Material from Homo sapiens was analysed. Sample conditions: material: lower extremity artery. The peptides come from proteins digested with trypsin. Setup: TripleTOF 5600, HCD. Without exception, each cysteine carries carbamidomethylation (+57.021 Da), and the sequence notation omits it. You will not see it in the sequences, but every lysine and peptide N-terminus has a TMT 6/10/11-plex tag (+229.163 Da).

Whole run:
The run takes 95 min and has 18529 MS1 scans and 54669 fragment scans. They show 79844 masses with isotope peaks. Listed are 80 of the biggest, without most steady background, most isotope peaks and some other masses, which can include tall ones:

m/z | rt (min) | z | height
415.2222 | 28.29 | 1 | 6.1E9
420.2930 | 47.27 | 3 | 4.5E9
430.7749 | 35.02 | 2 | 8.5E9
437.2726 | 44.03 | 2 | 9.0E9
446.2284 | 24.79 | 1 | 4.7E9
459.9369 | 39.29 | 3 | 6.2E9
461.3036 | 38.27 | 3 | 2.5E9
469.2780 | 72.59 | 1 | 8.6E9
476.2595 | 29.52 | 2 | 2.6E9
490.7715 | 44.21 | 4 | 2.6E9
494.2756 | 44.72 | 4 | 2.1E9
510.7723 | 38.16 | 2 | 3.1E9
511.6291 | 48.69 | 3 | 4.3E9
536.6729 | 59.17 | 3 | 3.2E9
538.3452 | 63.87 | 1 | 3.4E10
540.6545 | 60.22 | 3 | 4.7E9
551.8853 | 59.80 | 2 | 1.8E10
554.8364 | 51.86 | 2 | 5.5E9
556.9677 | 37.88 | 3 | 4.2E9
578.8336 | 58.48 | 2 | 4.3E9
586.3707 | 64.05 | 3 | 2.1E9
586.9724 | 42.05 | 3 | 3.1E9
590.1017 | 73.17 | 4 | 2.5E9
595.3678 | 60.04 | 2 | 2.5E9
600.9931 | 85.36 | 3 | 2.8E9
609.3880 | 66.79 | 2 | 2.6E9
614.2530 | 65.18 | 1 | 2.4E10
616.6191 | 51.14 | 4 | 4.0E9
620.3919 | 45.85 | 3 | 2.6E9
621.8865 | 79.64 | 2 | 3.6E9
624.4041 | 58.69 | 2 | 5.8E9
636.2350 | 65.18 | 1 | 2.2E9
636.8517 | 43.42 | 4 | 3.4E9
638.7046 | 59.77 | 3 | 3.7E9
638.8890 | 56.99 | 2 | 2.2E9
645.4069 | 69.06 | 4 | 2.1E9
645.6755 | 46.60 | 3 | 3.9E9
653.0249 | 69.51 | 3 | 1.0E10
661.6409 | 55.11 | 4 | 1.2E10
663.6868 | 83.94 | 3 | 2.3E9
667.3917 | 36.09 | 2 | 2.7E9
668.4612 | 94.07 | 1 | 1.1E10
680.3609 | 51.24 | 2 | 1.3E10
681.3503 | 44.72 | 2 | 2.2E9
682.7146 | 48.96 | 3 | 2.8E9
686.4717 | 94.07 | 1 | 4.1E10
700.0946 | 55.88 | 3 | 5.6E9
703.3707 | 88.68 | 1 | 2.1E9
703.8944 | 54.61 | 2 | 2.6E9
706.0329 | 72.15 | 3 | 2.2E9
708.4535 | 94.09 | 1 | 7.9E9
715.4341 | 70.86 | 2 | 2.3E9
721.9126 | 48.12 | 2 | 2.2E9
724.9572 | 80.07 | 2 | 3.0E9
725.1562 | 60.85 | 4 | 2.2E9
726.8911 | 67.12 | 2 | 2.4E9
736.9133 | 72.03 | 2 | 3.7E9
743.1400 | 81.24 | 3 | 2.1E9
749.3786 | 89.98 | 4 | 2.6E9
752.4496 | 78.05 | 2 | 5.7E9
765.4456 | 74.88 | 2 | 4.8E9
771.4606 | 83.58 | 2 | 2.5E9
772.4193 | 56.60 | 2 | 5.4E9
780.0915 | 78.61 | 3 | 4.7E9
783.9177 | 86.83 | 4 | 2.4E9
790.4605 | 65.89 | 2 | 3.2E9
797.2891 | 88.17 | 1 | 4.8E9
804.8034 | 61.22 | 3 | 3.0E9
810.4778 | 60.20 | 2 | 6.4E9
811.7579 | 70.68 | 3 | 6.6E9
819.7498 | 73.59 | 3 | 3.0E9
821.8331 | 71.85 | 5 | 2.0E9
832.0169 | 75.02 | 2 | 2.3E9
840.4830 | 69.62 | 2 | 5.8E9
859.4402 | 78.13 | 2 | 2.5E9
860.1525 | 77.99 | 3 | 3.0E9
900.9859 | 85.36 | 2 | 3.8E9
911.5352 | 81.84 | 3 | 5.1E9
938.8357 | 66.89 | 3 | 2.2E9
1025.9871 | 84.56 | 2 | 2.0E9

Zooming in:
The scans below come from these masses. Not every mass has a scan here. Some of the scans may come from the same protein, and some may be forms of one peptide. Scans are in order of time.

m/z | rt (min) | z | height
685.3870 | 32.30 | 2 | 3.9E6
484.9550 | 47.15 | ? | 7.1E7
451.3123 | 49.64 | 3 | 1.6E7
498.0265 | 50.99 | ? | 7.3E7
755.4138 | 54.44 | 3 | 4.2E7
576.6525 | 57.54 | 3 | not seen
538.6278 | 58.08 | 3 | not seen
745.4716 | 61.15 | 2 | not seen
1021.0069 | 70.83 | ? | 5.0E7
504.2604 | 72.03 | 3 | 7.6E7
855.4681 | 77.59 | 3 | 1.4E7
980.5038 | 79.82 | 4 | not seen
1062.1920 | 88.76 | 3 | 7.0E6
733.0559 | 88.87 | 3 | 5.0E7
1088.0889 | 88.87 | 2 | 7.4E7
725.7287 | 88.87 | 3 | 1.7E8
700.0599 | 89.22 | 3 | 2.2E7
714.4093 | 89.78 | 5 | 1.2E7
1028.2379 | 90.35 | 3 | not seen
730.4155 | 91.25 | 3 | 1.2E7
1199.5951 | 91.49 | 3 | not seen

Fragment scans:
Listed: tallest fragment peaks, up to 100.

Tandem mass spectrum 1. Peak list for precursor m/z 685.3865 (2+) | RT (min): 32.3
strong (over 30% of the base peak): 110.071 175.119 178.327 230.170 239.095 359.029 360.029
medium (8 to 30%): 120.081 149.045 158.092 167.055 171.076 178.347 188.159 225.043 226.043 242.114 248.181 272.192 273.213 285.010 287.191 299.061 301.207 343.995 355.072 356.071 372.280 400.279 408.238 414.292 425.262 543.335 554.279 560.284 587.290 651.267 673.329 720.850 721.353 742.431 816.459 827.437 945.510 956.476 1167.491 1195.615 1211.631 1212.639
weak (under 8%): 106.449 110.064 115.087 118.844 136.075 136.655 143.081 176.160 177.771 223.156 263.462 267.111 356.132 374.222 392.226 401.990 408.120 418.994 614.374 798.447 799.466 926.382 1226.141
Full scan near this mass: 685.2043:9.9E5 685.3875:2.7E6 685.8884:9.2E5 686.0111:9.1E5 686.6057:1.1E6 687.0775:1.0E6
Proposed sequence: ALEATTEHIR [very strong, 99%]
Protein: Talin-1 (TLN1, Q9Y490)
Peak annotations:
m/z 110.07: imm(H)
m/z 158.09: y1-NH3
m/z 175.12: y1
m/z 230.17: cleaved tag
m/z 273.21: a1
m/z 301.21: b1
m/z 408.24: y3-NH3
m/z 414.29: b2
m/z 425.26: y3
m/z 543.34: b3
m/z 614.37: b4
m/z 798.45: b6-H2O
m/z 816.46: b6
m/z 827.44: y7
m/z 945.51: b7
m/z 956.48: y8

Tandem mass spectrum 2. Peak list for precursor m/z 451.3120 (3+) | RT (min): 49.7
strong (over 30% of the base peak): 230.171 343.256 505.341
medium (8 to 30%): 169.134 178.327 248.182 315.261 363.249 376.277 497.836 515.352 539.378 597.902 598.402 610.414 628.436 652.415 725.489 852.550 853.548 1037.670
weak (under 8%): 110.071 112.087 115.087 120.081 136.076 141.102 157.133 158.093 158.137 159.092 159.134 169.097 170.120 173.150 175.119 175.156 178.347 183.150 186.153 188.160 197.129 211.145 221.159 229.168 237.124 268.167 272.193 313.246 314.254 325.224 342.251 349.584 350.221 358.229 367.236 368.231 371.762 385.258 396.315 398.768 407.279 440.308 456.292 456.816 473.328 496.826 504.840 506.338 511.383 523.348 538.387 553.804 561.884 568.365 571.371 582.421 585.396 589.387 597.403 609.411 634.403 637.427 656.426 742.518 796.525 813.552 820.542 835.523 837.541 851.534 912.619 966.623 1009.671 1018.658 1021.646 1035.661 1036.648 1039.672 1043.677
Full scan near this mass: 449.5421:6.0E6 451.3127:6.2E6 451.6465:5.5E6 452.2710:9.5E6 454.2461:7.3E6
Proposed sequence: LPVAPLRK [very strong, 99%]
Protein: Complement C1s subcomponent (C1S, P09871)
Peak annotations:
m/z 112.09: imm(R-NH3)
m/z 230.17: cleaved tag
m/z 268.17: internal PVA
m/z 315.26: a1
m/z 343.26: b1
m/z 363.25: y4-NH3++
m/z 371.76: y4++
m/z 376.28: y1
m/z 398.77: y5-NH3++
m/z 407.28: y5++
m/z 440.31: b2
m/z 456.82: y6++
m/z 496.83: y7-NH3++
m/z 505.34: y7++
m/z 511.38: a3
m/z 515.35: y2-NH3
m/z 539.38: b3
m/z 582.42: a4
m/z 610.41: b4
m/z 628.44: y3-NH3
m/z 634.40: internal PVAPLR
m/z 725.49: y4-NH3
m/z 742.52: y4
m/z 796.53: y5-NH3
m/z 813.55: y5
m/z 820.54: b6
m/z 912.62: y6
m/z 1009.67: y7

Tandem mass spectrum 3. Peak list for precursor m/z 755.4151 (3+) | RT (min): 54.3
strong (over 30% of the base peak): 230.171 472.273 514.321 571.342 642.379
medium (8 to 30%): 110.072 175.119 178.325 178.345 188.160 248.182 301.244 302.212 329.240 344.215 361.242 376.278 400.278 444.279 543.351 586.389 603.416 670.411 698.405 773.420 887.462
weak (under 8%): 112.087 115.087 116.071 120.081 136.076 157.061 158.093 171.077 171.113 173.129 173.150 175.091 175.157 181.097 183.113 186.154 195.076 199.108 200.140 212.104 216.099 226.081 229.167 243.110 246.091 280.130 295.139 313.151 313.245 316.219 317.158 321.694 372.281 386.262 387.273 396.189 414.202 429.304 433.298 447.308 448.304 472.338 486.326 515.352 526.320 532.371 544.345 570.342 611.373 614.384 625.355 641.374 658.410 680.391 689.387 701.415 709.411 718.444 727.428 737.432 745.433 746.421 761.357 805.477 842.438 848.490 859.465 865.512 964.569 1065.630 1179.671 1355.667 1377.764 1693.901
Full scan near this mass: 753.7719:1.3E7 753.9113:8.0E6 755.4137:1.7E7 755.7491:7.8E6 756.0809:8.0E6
Proposed sequence: NQVAMNPTNTVFDAKR [very strong, 99%]
Protein: Heat shock cognate 71 kDa protein (HSPA8, P11142)
Peak annotations:
m/z 112.09: imm(R-NH3)
m/z 120.08: imm(F)
m/z 158.09: y1-NH3
m/z 171.11: internal VA
m/z 175.12: y1
m/z 181.10: internal PT-H2O
m/z 199.11: internal PT
m/z 212.10: internal NP
m/z 216.10: internal TN
m/z 230.17: cleaved tag
m/z 246.09: internal MN
m/z 295.14: internal NPT-H2O
m/z 302.21: y3++
m/z 313.15: internal NPT
m/z 316.22: a1
m/z 344.22: b1
m/z 414.20: internal PTNT
m/z 429.30: internal AK
m/z 444.28: a2
m/z 472.27: b2
m/z 515.35: y2-NH3
m/z 543.35: a3
m/z 571.34: b3
m/z 586.39: y3-NH3
m/z 603.42: y3
m/z 614.38: a4
m/z 625.36: b4-NH3
m/z 642.38: b4
m/z 680.39: y10-H2O++
m/z 689.39: y10++
m/z 701.42: y4-NH3
m/z 718.44: y4
m/z 773.42: b5
m/z 848.49: y5-NH3
m/z 859.47: a6
m/z 865.51: y5
m/z 887.46: b6
m/z 1065.63: y7
m/z 1179.67: y8
m/z 1377.76: y10
m/z 1693.90: y13

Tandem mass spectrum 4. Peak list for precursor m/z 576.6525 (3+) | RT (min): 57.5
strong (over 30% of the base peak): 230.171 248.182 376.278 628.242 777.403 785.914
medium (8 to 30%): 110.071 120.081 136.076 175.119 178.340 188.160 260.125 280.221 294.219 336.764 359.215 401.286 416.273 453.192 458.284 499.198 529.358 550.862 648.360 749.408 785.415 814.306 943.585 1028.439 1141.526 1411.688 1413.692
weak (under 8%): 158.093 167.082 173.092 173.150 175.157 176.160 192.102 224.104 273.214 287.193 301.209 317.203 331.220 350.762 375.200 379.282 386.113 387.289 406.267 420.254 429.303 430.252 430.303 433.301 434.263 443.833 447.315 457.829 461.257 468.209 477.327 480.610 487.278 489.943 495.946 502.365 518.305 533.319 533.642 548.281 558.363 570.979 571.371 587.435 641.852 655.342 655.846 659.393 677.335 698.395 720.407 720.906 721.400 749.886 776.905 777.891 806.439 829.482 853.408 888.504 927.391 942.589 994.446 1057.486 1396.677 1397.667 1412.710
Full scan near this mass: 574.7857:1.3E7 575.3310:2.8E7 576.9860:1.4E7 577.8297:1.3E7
Proposed sequence: KITIADCGQLE, carrying a sodium ion in place of a proton (+21.982 Da) at an undetermined site [strong, 90%]
Protein: Peptidyl-prolyl cis-trans isomerase A (PPIA, P62937)
Peak annotations:
m/z 230.17: cleaved tag
m/z 294.22: b1++
m/z 350.76: b2++
m/z 401.29: b3++
m/z 457.83: b4++
m/z 468.21: y4
m/z 550.86: b6++
m/z 570.98: precursor-NH3+++
m/z 587.44: b1
m/z 628.24: y5
m/z 659.39: b8++
m/z 814.31: y7
m/z 927.39: y8
m/z 1028.44: y9
m/z 1141.53: y10

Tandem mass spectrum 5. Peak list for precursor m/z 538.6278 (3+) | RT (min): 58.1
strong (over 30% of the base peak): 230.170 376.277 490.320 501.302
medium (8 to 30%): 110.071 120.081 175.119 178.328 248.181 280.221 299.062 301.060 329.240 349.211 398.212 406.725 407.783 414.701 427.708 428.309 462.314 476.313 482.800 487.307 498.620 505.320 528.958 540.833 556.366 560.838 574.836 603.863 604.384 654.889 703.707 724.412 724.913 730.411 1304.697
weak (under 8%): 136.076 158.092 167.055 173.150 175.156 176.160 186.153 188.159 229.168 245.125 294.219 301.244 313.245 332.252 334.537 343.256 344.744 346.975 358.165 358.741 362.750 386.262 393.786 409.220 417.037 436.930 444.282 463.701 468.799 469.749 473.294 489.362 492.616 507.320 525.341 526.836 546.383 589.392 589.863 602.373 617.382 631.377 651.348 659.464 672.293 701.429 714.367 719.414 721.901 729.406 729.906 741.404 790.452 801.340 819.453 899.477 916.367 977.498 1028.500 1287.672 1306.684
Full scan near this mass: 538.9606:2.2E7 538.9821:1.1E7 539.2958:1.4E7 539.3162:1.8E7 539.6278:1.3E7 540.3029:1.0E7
Proposed sequence: not identified

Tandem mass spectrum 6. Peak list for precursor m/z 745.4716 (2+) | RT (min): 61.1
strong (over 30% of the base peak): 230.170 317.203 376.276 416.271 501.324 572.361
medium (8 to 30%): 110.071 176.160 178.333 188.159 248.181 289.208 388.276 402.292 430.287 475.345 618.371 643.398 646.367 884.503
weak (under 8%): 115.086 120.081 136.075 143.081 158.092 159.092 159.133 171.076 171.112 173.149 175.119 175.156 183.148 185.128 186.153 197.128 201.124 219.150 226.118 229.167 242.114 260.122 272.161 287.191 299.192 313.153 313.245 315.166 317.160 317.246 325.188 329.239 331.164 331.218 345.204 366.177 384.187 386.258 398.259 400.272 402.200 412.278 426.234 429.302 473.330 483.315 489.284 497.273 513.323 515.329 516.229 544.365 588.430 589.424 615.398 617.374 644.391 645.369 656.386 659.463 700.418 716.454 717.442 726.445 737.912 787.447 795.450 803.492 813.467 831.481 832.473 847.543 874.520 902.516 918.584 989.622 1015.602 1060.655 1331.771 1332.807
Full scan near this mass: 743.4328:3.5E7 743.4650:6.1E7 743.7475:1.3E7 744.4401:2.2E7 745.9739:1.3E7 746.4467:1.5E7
Proposed sequence: SIAAATSALVK [very strong, 99%]
Protein: Talin-1 (TLN1, Q9Y490) (or a close relative)
Peak annotations:
m/z 115.09: internal AA-CO
m/z 143.08: internal AA
m/z 185.13: internal IA
m/z 230.17: cleaved tag
m/z 242.11: internal ATS-H2O
m/z 260.12: internal ATS
m/z 272.16: internal SAL
m/z 289.21: a1
m/z 315.17: internal AAAT
m/z 317.20: b1
m/z 331.16: internal AATS
m/z 376.28: y1
m/z 402.29: a2
m/z 412.28: b2-H2O
m/z 430.29: b2
m/z 473.33: a3
m/z 475.35: y2
m/z 483.32: b3-H2O
m/z 501.32: b3
m/z 544.37: a4
m/z 572.36: b4
m/z 588.43: y3
m/z 643.40: b5
m/z 659.46: y4
m/z 813.47: b7-H2O
m/z 831.48: b7
m/z 847.54: y6
m/z 874.52: a8
m/z 884.50: b8-H2O
m/z 902.52: b8
m/z 918.58: y7
m/z 989.62: y8
m/z 1015.60: b9
m/z 1060.66: y9

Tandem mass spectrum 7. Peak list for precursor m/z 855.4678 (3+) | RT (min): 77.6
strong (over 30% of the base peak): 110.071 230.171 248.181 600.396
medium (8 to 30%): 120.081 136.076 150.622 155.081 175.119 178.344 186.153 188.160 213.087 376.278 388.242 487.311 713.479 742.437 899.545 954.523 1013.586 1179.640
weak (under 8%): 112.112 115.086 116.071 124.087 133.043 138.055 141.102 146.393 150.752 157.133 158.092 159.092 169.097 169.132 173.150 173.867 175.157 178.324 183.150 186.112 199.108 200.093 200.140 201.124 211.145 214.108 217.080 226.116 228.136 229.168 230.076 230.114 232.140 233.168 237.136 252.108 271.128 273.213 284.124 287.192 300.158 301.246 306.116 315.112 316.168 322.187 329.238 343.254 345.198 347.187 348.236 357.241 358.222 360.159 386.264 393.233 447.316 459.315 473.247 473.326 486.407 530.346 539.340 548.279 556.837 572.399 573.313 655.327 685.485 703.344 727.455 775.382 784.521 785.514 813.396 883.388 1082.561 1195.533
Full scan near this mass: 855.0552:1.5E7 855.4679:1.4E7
Proposed sequence: GTVLLADNVICPGAPDFLAHVR [very strong, 99%]
Protein: Catechol O-methyltransferase (COMT, P21964)
Peak annotations:
m/z 110.07: imm(H)
m/z 120.08: imm(F)
m/z 133.04: imm(C(cam))
m/z 158.09: y1-NH3
m/z 175.12: y1
m/z 230.17: cleaved tag
m/z 284.12: internal APD
m/z 287.19: b1
m/z 300.16: internal LAD
m/z 315.11: internal CPG
m/z 322.19: internal LAH
m/z 360.16: internal PDF
m/z 388.24: b2
m/z 459.32: a3
m/z 487.31: b3
m/z 572.40: a4
m/z 600.40: b4
m/z 685.49: a5
m/z 713.48: b5
m/z 742.44: y6
m/z 784.52: b6
m/z 899.55: b7
m/z 954.52: y8
m/z 1013.59: b8
m/z 1082.56: y10
m/z 1179.64: y11

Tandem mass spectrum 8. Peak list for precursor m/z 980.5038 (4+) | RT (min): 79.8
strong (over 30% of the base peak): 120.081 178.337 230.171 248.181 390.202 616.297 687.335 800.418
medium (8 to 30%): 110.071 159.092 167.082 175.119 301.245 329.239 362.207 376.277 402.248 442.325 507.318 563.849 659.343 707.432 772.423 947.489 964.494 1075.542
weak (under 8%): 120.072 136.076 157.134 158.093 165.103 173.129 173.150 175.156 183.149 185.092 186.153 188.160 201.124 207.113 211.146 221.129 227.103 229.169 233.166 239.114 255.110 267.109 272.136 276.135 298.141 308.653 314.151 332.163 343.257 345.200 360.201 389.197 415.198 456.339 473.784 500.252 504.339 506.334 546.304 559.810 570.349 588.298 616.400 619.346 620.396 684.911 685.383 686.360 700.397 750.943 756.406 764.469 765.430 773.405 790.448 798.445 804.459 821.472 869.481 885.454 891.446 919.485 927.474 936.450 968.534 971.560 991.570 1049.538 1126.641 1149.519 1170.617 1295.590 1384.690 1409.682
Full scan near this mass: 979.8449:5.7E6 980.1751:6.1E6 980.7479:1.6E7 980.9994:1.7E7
Proposed sequence: VLPKDDIECPLGWKWEDEEWSTDLNR as its M+1 isotope [strong, 90%]
Protein: Dysferlin (DYSF, O75923)
Peak annotations:
m/z 158.09: y1-NH3
m/z 159.09: imm(W)
m/z 175.12: y1
m/z 230.17: cleaved tag
m/z 272.14: y2-NH3
m/z 301.25: a1
m/z 329.24: b1
m/z 402.25: y3
m/z 442.33: b2
m/z 500.25: y4-NH3
m/z 506.33: b5++
m/z 563.85: b6++
m/z 620.40: b7++
m/z 684.91: b8++
m/z 1149.52: y9

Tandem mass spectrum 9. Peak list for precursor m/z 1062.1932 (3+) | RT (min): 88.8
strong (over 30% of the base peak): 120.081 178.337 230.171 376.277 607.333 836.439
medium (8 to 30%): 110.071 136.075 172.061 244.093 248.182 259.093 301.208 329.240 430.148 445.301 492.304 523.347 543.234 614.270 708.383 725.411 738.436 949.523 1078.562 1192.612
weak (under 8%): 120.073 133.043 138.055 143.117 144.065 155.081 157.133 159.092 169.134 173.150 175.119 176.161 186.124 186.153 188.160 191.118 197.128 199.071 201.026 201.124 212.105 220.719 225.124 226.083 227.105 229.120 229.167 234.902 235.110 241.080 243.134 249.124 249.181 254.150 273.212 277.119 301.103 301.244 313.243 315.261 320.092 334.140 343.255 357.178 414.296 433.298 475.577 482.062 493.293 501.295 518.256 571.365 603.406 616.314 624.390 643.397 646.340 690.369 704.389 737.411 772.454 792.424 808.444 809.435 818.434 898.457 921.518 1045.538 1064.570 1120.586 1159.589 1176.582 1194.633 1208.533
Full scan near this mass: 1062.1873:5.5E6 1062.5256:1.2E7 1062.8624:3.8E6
Proposed sequence: VYDTQLENVEAFEGLSDFCNTFK [very strong, 99%]
Protein: Dysferlin (DYSF, O75923)
Peak annotations:
m/z 120.08: imm(F)
m/z 133.04: imm(C(cam))
m/z 136.08: imm(Y)
m/z 230.17: cleaved tag
m/z 301.24: a1
m/z 329.24: b1
m/z 334.14: internal FEG
m/z 357.18: internal LEN
m/z 376.28: y1
m/z 492.30: b2
m/z 523.35: y2
m/z 607.33: b3
m/z 624.39: y3
m/z 690.37: b4-H2O
m/z 708.38: b4
m/z 738.44: y4
m/z 808.44: a5
m/z 818.43: b5-H2O
m/z 836.44: b5
m/z 949.52: b6
m/z 1045.54: y6
m/z 1078.56: b7
m/z 1192.61: b8

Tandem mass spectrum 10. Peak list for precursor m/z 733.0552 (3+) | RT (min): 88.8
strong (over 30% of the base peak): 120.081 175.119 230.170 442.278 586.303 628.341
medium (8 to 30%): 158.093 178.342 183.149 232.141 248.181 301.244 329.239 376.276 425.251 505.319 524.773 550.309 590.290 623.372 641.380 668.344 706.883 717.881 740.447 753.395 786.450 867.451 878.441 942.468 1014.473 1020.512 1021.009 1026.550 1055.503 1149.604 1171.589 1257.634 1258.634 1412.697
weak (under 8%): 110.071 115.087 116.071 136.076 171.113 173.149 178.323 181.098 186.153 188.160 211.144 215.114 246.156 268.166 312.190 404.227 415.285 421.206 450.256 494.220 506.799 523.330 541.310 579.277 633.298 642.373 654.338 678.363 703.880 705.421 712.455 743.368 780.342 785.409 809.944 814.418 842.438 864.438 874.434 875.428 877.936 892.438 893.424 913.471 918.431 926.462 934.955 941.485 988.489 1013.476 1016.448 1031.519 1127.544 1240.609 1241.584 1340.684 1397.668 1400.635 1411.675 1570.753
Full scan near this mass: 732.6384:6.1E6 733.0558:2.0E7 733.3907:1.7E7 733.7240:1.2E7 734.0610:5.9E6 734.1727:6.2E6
Proposed sequence: VNPTVFFDIAVDGEPLGR, carrying a sodium ion in place of a proton (+21.982 Da) at an undetermined site [strong, 90%]
Protein: Peptidyl-prolyl cis-trans isomerase A (PPIA, P62937)
Peak annotations:
m/z 120.08: imm(F)
m/z 158.09: y1-NH3
m/z 175.12: y1
m/z 215.11: y2-NH3
m/z 230.17: cleaved tag
m/z 232.14: y2
m/z 268.17: internal PLG
m/z 301.24: a1
m/z 329.24: b1
m/z 415.29: a2
m/z 421.21: internal D(+21.98)IAV
m/z 425.25: y4-NH3
m/z 442.28: y4
m/z 623.37: b4-H2O
m/z 628.34: y6
m/z 641.38: b4
m/z 712.46: a5
m/z 740.45: b5
m/z 743.37: y7
m/z 842.44: y8
m/z 877.94: y16++
m/z 878.44: y16++ M+1
m/z 913.47: y9
m/z 926.46: y17-NH3++
m/z 934.96: y17++
m/z 1026.55: y10
m/z 1171.59: b8

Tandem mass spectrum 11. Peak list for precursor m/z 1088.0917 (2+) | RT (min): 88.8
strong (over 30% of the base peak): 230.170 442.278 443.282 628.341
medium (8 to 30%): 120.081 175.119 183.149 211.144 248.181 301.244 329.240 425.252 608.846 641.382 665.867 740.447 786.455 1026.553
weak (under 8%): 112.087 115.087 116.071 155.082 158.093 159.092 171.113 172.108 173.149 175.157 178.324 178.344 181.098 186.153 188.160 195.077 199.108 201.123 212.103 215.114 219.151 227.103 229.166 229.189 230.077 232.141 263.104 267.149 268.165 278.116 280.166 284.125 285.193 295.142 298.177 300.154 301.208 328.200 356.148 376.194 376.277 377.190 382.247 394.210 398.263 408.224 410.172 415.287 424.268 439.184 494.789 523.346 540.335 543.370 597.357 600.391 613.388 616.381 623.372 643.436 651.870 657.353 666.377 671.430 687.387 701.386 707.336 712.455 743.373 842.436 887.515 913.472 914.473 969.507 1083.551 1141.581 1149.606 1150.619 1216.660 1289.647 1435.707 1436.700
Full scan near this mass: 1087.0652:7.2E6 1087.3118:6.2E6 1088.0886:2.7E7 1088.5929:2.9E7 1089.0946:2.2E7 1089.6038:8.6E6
Relative to scan 10, this peptide measures about 21.97 Da lighter. The peaks in common include that scan's y1, y2, y4, y6, y7, y8, y9 and y10. Shifted by that mass: that scan's b8 to 1149.61.
Proposed sequence: VNPTVFFDIAVDGEPLGR [very strong, 99%]
Protein: Peptidyl-prolyl cis-trans isomerase A (PPIA, P62937)
Peak annotations:
m/z 112.09: imm(R-NH3)
m/z 120.08: imm(F)
m/z 158.09: y1-NH3
m/z 171.11: internal AV
m/z 175.12: y1
m/z 181.10: internal PT-H2O
m/z 183.15: internal PL-CO
m/z 199.11: internal PT
m/z 201.12: internal TV
m/z 211.14: internal PL
m/z 212.10: internal NP
m/z 215.11: y2-NH3
m/z 227.10: internal EP
m/z 230.17: cleaved tag
m/z 232.14: y2
m/z 263.10: internal FD
m/z 267.15: internal FF-CO
m/z 268.17: internal PLG
m/z 280.17: internal PTV-H2O
m/z 284.13: internal GEP
m/z 295.14: internal FF
m/z 298.18: internal PTV
m/z 300.15: internal DIA
m/z 301.24: a1
m/z 328.20: y3-NH3
m/z 329.24: b1
m/z 394.21: internal VFF
m/z 410.17: internal FFD
m/z 415.29: a2
m/z 424.27: y4-H2O
m/z 425.25: y4-NH3
m/z 442.28: y4
m/z 443.28: b2
m/z 540.34: b3
m/z 613.39: a4
m/z 623.37: b4-H2O
m/z 628.34: y6
m/z 641.38: b4
m/z 707.34: internal PTVFFD
m/z 712.46: a5
m/z 740.45: b5
m/z 743.37: y7
m/z 842.44: y8
m/z 887.52: b6
m/z 913.47: y9
m/z 914.47: y9 M+1
m/z 1026.55: y10
m/z 1141.58: y11
m/z 1149.61: b8
m/z 1150.62: b8 M+1
m/z 1435.71: y13
m/z 1436.70: y13 M+1

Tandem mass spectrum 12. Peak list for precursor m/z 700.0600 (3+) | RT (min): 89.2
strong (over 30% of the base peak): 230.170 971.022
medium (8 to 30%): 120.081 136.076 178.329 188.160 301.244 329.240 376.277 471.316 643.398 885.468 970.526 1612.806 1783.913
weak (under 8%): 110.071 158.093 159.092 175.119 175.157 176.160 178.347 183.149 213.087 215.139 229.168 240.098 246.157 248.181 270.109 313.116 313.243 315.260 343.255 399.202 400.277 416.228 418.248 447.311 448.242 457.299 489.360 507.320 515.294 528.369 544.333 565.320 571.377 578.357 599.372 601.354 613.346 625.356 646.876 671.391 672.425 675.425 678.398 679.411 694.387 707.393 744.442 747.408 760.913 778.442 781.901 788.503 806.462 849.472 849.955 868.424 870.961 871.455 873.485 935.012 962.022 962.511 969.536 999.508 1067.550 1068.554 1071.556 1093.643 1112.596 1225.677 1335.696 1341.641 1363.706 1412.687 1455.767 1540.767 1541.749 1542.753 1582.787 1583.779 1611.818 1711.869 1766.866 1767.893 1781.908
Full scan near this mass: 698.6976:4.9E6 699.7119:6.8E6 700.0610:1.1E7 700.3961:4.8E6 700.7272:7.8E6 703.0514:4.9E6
Proposed sequence: none found

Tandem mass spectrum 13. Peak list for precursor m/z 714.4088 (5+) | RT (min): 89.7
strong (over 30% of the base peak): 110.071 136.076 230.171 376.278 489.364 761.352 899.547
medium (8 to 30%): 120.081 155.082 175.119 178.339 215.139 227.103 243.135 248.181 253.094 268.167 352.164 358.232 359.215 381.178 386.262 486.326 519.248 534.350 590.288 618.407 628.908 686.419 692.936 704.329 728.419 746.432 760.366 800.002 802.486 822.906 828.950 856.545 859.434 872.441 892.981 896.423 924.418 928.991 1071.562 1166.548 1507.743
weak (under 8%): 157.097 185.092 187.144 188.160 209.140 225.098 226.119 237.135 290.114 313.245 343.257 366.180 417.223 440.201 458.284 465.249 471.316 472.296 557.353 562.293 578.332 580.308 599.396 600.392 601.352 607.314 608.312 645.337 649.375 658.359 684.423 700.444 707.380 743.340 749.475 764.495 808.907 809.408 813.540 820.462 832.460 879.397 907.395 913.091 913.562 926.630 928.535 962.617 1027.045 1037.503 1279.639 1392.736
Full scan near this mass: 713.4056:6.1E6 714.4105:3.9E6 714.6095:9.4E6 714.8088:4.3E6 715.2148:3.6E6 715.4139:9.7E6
Proposed sequence: ECANGYLELLDHVLLTLQKPSPELK [very strong, 99%]
Protein: Talin-1 (TLN1, Q9Y490)
Peak annotations:
m/z 110.07: imm(H)
m/z 136.08: imm(Y)
m/z 157.10: internal PS-CO
m/z 185.09: internal PS
m/z 187.14: internal LT-CO
m/z 209.14: internal HV-CO
m/z 215.14: internal LT
m/z 225.10: internal DH-CO
m/z 227.10: internal PE
m/z 230.17: cleaved tag
m/z 237.14: internal HV
m/z 243.14: internal LE
m/z 253.09: internal DH
m/z 352.16: internal DHV
m/z 358.23: y4++
m/z 359.22: b1
m/z 366.18: internal LDH
m/z 376.28: y1
m/z 465.25: internal LDHV
m/z 486.33: internal QK
m/z 489.36: y2
m/z 519.25: b2
m/z 562.29: a3
m/z 590.29: b3
m/z 600.39: y3-H2O
m/z 618.41: y3
m/z 628.91: y7++
m/z 684.42: y8-NH3++
m/z 692.94: y8++
m/z 704.33: b4
m/z 743.34: b5-H2O
m/z 749.48: y9++
m/z 761.35: b5
m/z 800.00: y10++
m/z 802.49: y5
m/z 822.91: b12++
m/z 856.55: y11++
m/z 872.44: b13++
m/z 896.42: a6
m/z 899.55: y6
m/z 907.40: b6-NH3
m/z 913.09: y12++
m/z 924.42: b6
m/z 928.99: b14++
m/z 962.62: y13++
m/z 1027.05: b16-H2O++
m/z 1037.50: b7
m/z 1166.55: b8
m/z 1279.64: b9
m/z 1507.74: b11
Apparently also in the isolation window: LQQELDDLVVDLDNQR, 3+, precursor 714.71. Ions: y1 175.12, y3 417.22, b2 471.32, y5 645.34, b4 728.42, y6 760.37, y7 859.43, b7 1071.56

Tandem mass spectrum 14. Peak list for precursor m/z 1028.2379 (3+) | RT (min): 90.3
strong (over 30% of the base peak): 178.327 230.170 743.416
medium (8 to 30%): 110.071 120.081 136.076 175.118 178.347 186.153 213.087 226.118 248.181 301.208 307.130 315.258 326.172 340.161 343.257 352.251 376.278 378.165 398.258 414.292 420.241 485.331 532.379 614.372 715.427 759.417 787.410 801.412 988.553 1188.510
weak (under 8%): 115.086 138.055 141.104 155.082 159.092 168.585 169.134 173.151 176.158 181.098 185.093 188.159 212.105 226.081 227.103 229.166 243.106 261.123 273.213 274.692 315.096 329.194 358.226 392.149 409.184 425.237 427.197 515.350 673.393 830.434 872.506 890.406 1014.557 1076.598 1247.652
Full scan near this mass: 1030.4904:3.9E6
Proposed sequence: ALAEEPQNSLPDIVIWMLQGDKR as its M+1 isotope [strong, 90%]
Protein: Dysferlin (DYSF, O75923)
Peak annotations:
m/z 159.09: imm(W)
m/z 175.12: y1
m/z 230.17: cleaved tag
m/z 273.21: a1
m/z 301.21: b1
m/z 326.17: internal LPD
m/z 340.16: internal PQN
m/z 414.29: b2
m/z 425.24: internal PDIV
m/z 427.20: internal PQNS
m/z 485.33: b3
m/z 515.35: y2-NH3
m/z 532.38: y2
m/z 614.37: b4
m/z 743.42: b5

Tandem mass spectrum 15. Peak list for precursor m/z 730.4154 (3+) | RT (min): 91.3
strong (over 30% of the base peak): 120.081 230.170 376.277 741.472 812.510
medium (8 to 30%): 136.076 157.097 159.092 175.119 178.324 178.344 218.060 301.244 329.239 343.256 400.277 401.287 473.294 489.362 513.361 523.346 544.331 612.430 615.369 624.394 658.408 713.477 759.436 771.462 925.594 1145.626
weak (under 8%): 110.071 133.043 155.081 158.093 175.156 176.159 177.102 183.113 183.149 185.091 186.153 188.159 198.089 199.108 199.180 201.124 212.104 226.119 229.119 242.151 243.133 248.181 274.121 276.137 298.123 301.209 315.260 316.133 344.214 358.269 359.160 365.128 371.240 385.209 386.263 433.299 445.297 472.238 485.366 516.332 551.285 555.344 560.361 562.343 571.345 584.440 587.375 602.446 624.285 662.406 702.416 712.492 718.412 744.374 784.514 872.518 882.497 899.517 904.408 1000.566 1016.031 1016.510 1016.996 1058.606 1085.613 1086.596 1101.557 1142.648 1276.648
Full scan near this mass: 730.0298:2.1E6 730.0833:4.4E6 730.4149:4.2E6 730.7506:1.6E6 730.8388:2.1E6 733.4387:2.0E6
Proposed sequence: no peptide assigned
Several fragments fit a peptide of similar m/z: IGLVEALCGFQFTFK, 3+, precursor 730.08. Ions: y1 376.28, b2 400.28, b3 513.36, y2 523.35, b4 612.43, y3 624.39, b5 741.47, y4 771.46, b6 812.51, y5 899.52, b7 925.59, b9 1142.65

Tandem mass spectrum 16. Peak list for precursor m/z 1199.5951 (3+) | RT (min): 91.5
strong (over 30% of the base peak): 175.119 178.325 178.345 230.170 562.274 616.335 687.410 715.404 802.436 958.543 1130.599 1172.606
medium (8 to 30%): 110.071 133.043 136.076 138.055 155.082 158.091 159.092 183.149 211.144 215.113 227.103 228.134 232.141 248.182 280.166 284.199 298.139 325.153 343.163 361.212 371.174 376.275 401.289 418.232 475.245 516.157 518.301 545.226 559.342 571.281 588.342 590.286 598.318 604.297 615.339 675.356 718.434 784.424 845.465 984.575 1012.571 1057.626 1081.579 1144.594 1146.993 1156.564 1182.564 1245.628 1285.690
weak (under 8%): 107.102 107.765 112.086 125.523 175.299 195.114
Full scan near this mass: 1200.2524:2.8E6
Proposed sequence: MGPTVSPICLPGTSSDYNLMDGDLGLISGWGR as its M+1 isotope [strong, 95%]
Protein: Complement C1s subcomponent (C1S, P09871)
Peak annotations:
m/z 112.09: imm(R-NH3)
m/z 133.04: imm(C(cam))
m/z 136.08: imm(Y)
m/z 155.08: internal GP
m/z 158.09: y1-NH3
m/z 159.09: imm(W)
m/z 175.12: y1
m/z 183.15: internal PI-CO
m/z 211.14: internal PI
m/z 215.11: y2-NH3
m/z 228.13: internal NL
m/z 230.17: cleaved tag
m/z 232.14: y2
m/z 284.20: internal LGL
m/z 343.16: internal PGTS
m/z 361.21: b1
m/z 371.17: internal PIC
m/z 418.23: b2
m/z 475.25: y4
m/z 545.23: internal PGTSSD
m/z 562.27: y5
m/z 588.34: a4
m/z 598.32: b4-H2O
m/z 616.34: b4
m/z 675.36: y6
m/z 687.41: a5
m/z 715.40: b5
m/z 784.42: b6-H2O
m/z 802.44: b6
m/z 845.47: y8
m/z 958.54: y9
m/z 984.58: a8
m/z 1012.57: b8
m/z 1130.60: y11
m/z 1172.61: b9
m/z 1245.63: y12
m/z 1285.69: b10

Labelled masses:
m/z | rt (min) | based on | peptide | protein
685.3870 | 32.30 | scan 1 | ALEATTEHIR | TLN1
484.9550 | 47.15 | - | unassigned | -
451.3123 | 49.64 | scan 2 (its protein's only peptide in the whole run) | LPVAPLRK | C1S (rests on one peptide)
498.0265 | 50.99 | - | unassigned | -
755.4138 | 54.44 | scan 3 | NQVAMNPTNTVFDAKR | HSPA8
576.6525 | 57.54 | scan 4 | KITIADCGQLE, carrying a sodium ion in place of a proton (+21.982 Da) at an undetermined site | PPIA
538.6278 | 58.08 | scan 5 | unassigned | -
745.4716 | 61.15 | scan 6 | SIAAATSALVK | TLN1 (or a close relative)
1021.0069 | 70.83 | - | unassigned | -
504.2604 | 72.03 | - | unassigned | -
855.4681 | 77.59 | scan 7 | GTVLLADNVICPGAPDFLAHVR | COMT
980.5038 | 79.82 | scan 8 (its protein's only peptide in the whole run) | VLPKDDIECPLGWKWEDEEWSTDLNR as its M+1 isotope | DYSF (rests on one peptide)
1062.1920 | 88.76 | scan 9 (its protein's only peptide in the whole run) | VYDTQLENVEAFEGLSDFCNTFK | DYSF (rests on one peptide)
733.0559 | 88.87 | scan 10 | VNPTVFFDIAVDGEPLGR with a sodium ion in place of a proton (+21.982 Da); the site is not settled | PPIA
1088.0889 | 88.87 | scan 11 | VNPTVFFDIAVDGEPLGR | PPIA
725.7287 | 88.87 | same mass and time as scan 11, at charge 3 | VNPTVFFDIAVDGEPLGR | PPIA
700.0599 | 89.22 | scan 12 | unassigned | -
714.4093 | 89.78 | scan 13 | ECANGYLELLDHVLLTLQKPSPELK | TLN1
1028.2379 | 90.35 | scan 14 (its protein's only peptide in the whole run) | ALAEEPQNSLPDIVIWMLQGDKR as its M+1 isotope | DYSF (rests on one peptide)
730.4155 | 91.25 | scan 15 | unassigned | -
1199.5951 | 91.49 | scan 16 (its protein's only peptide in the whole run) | MGPTVSPICLPGTSSDYNLMDGDLGLISGWGR as its M+1 isotope | C1S (rests on one peptide)

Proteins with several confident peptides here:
- Scans 1, 6 and 13: 3 peptides of Talin-1 (TLN1, Q9Y490). These scans cover residues 2145-2154, 2242-2266 and 2351-2361 of its 2541 residues. 1 of the peptides could also come from a close relative.
- Scans 2 and 16: 2 peptides of Complement C1s subcomponent (C1S, P09871). These scans cover residues 541-572 and 587-594 of its 688 residues.
- Scans 4, 10 and 11: 2 peptides of Peptidyl-prolyl cis-trans isomerase A (PPIA, P62937). These scans cover residues 2-19 and 155-165 of its 165 residues.
- Scans 8, 9 and 14: 3 peptides of Dysferlin (DYSF, O75923). These scans cover residues 781-803, 980-1005 and 1504-1526 of its 2080 residues.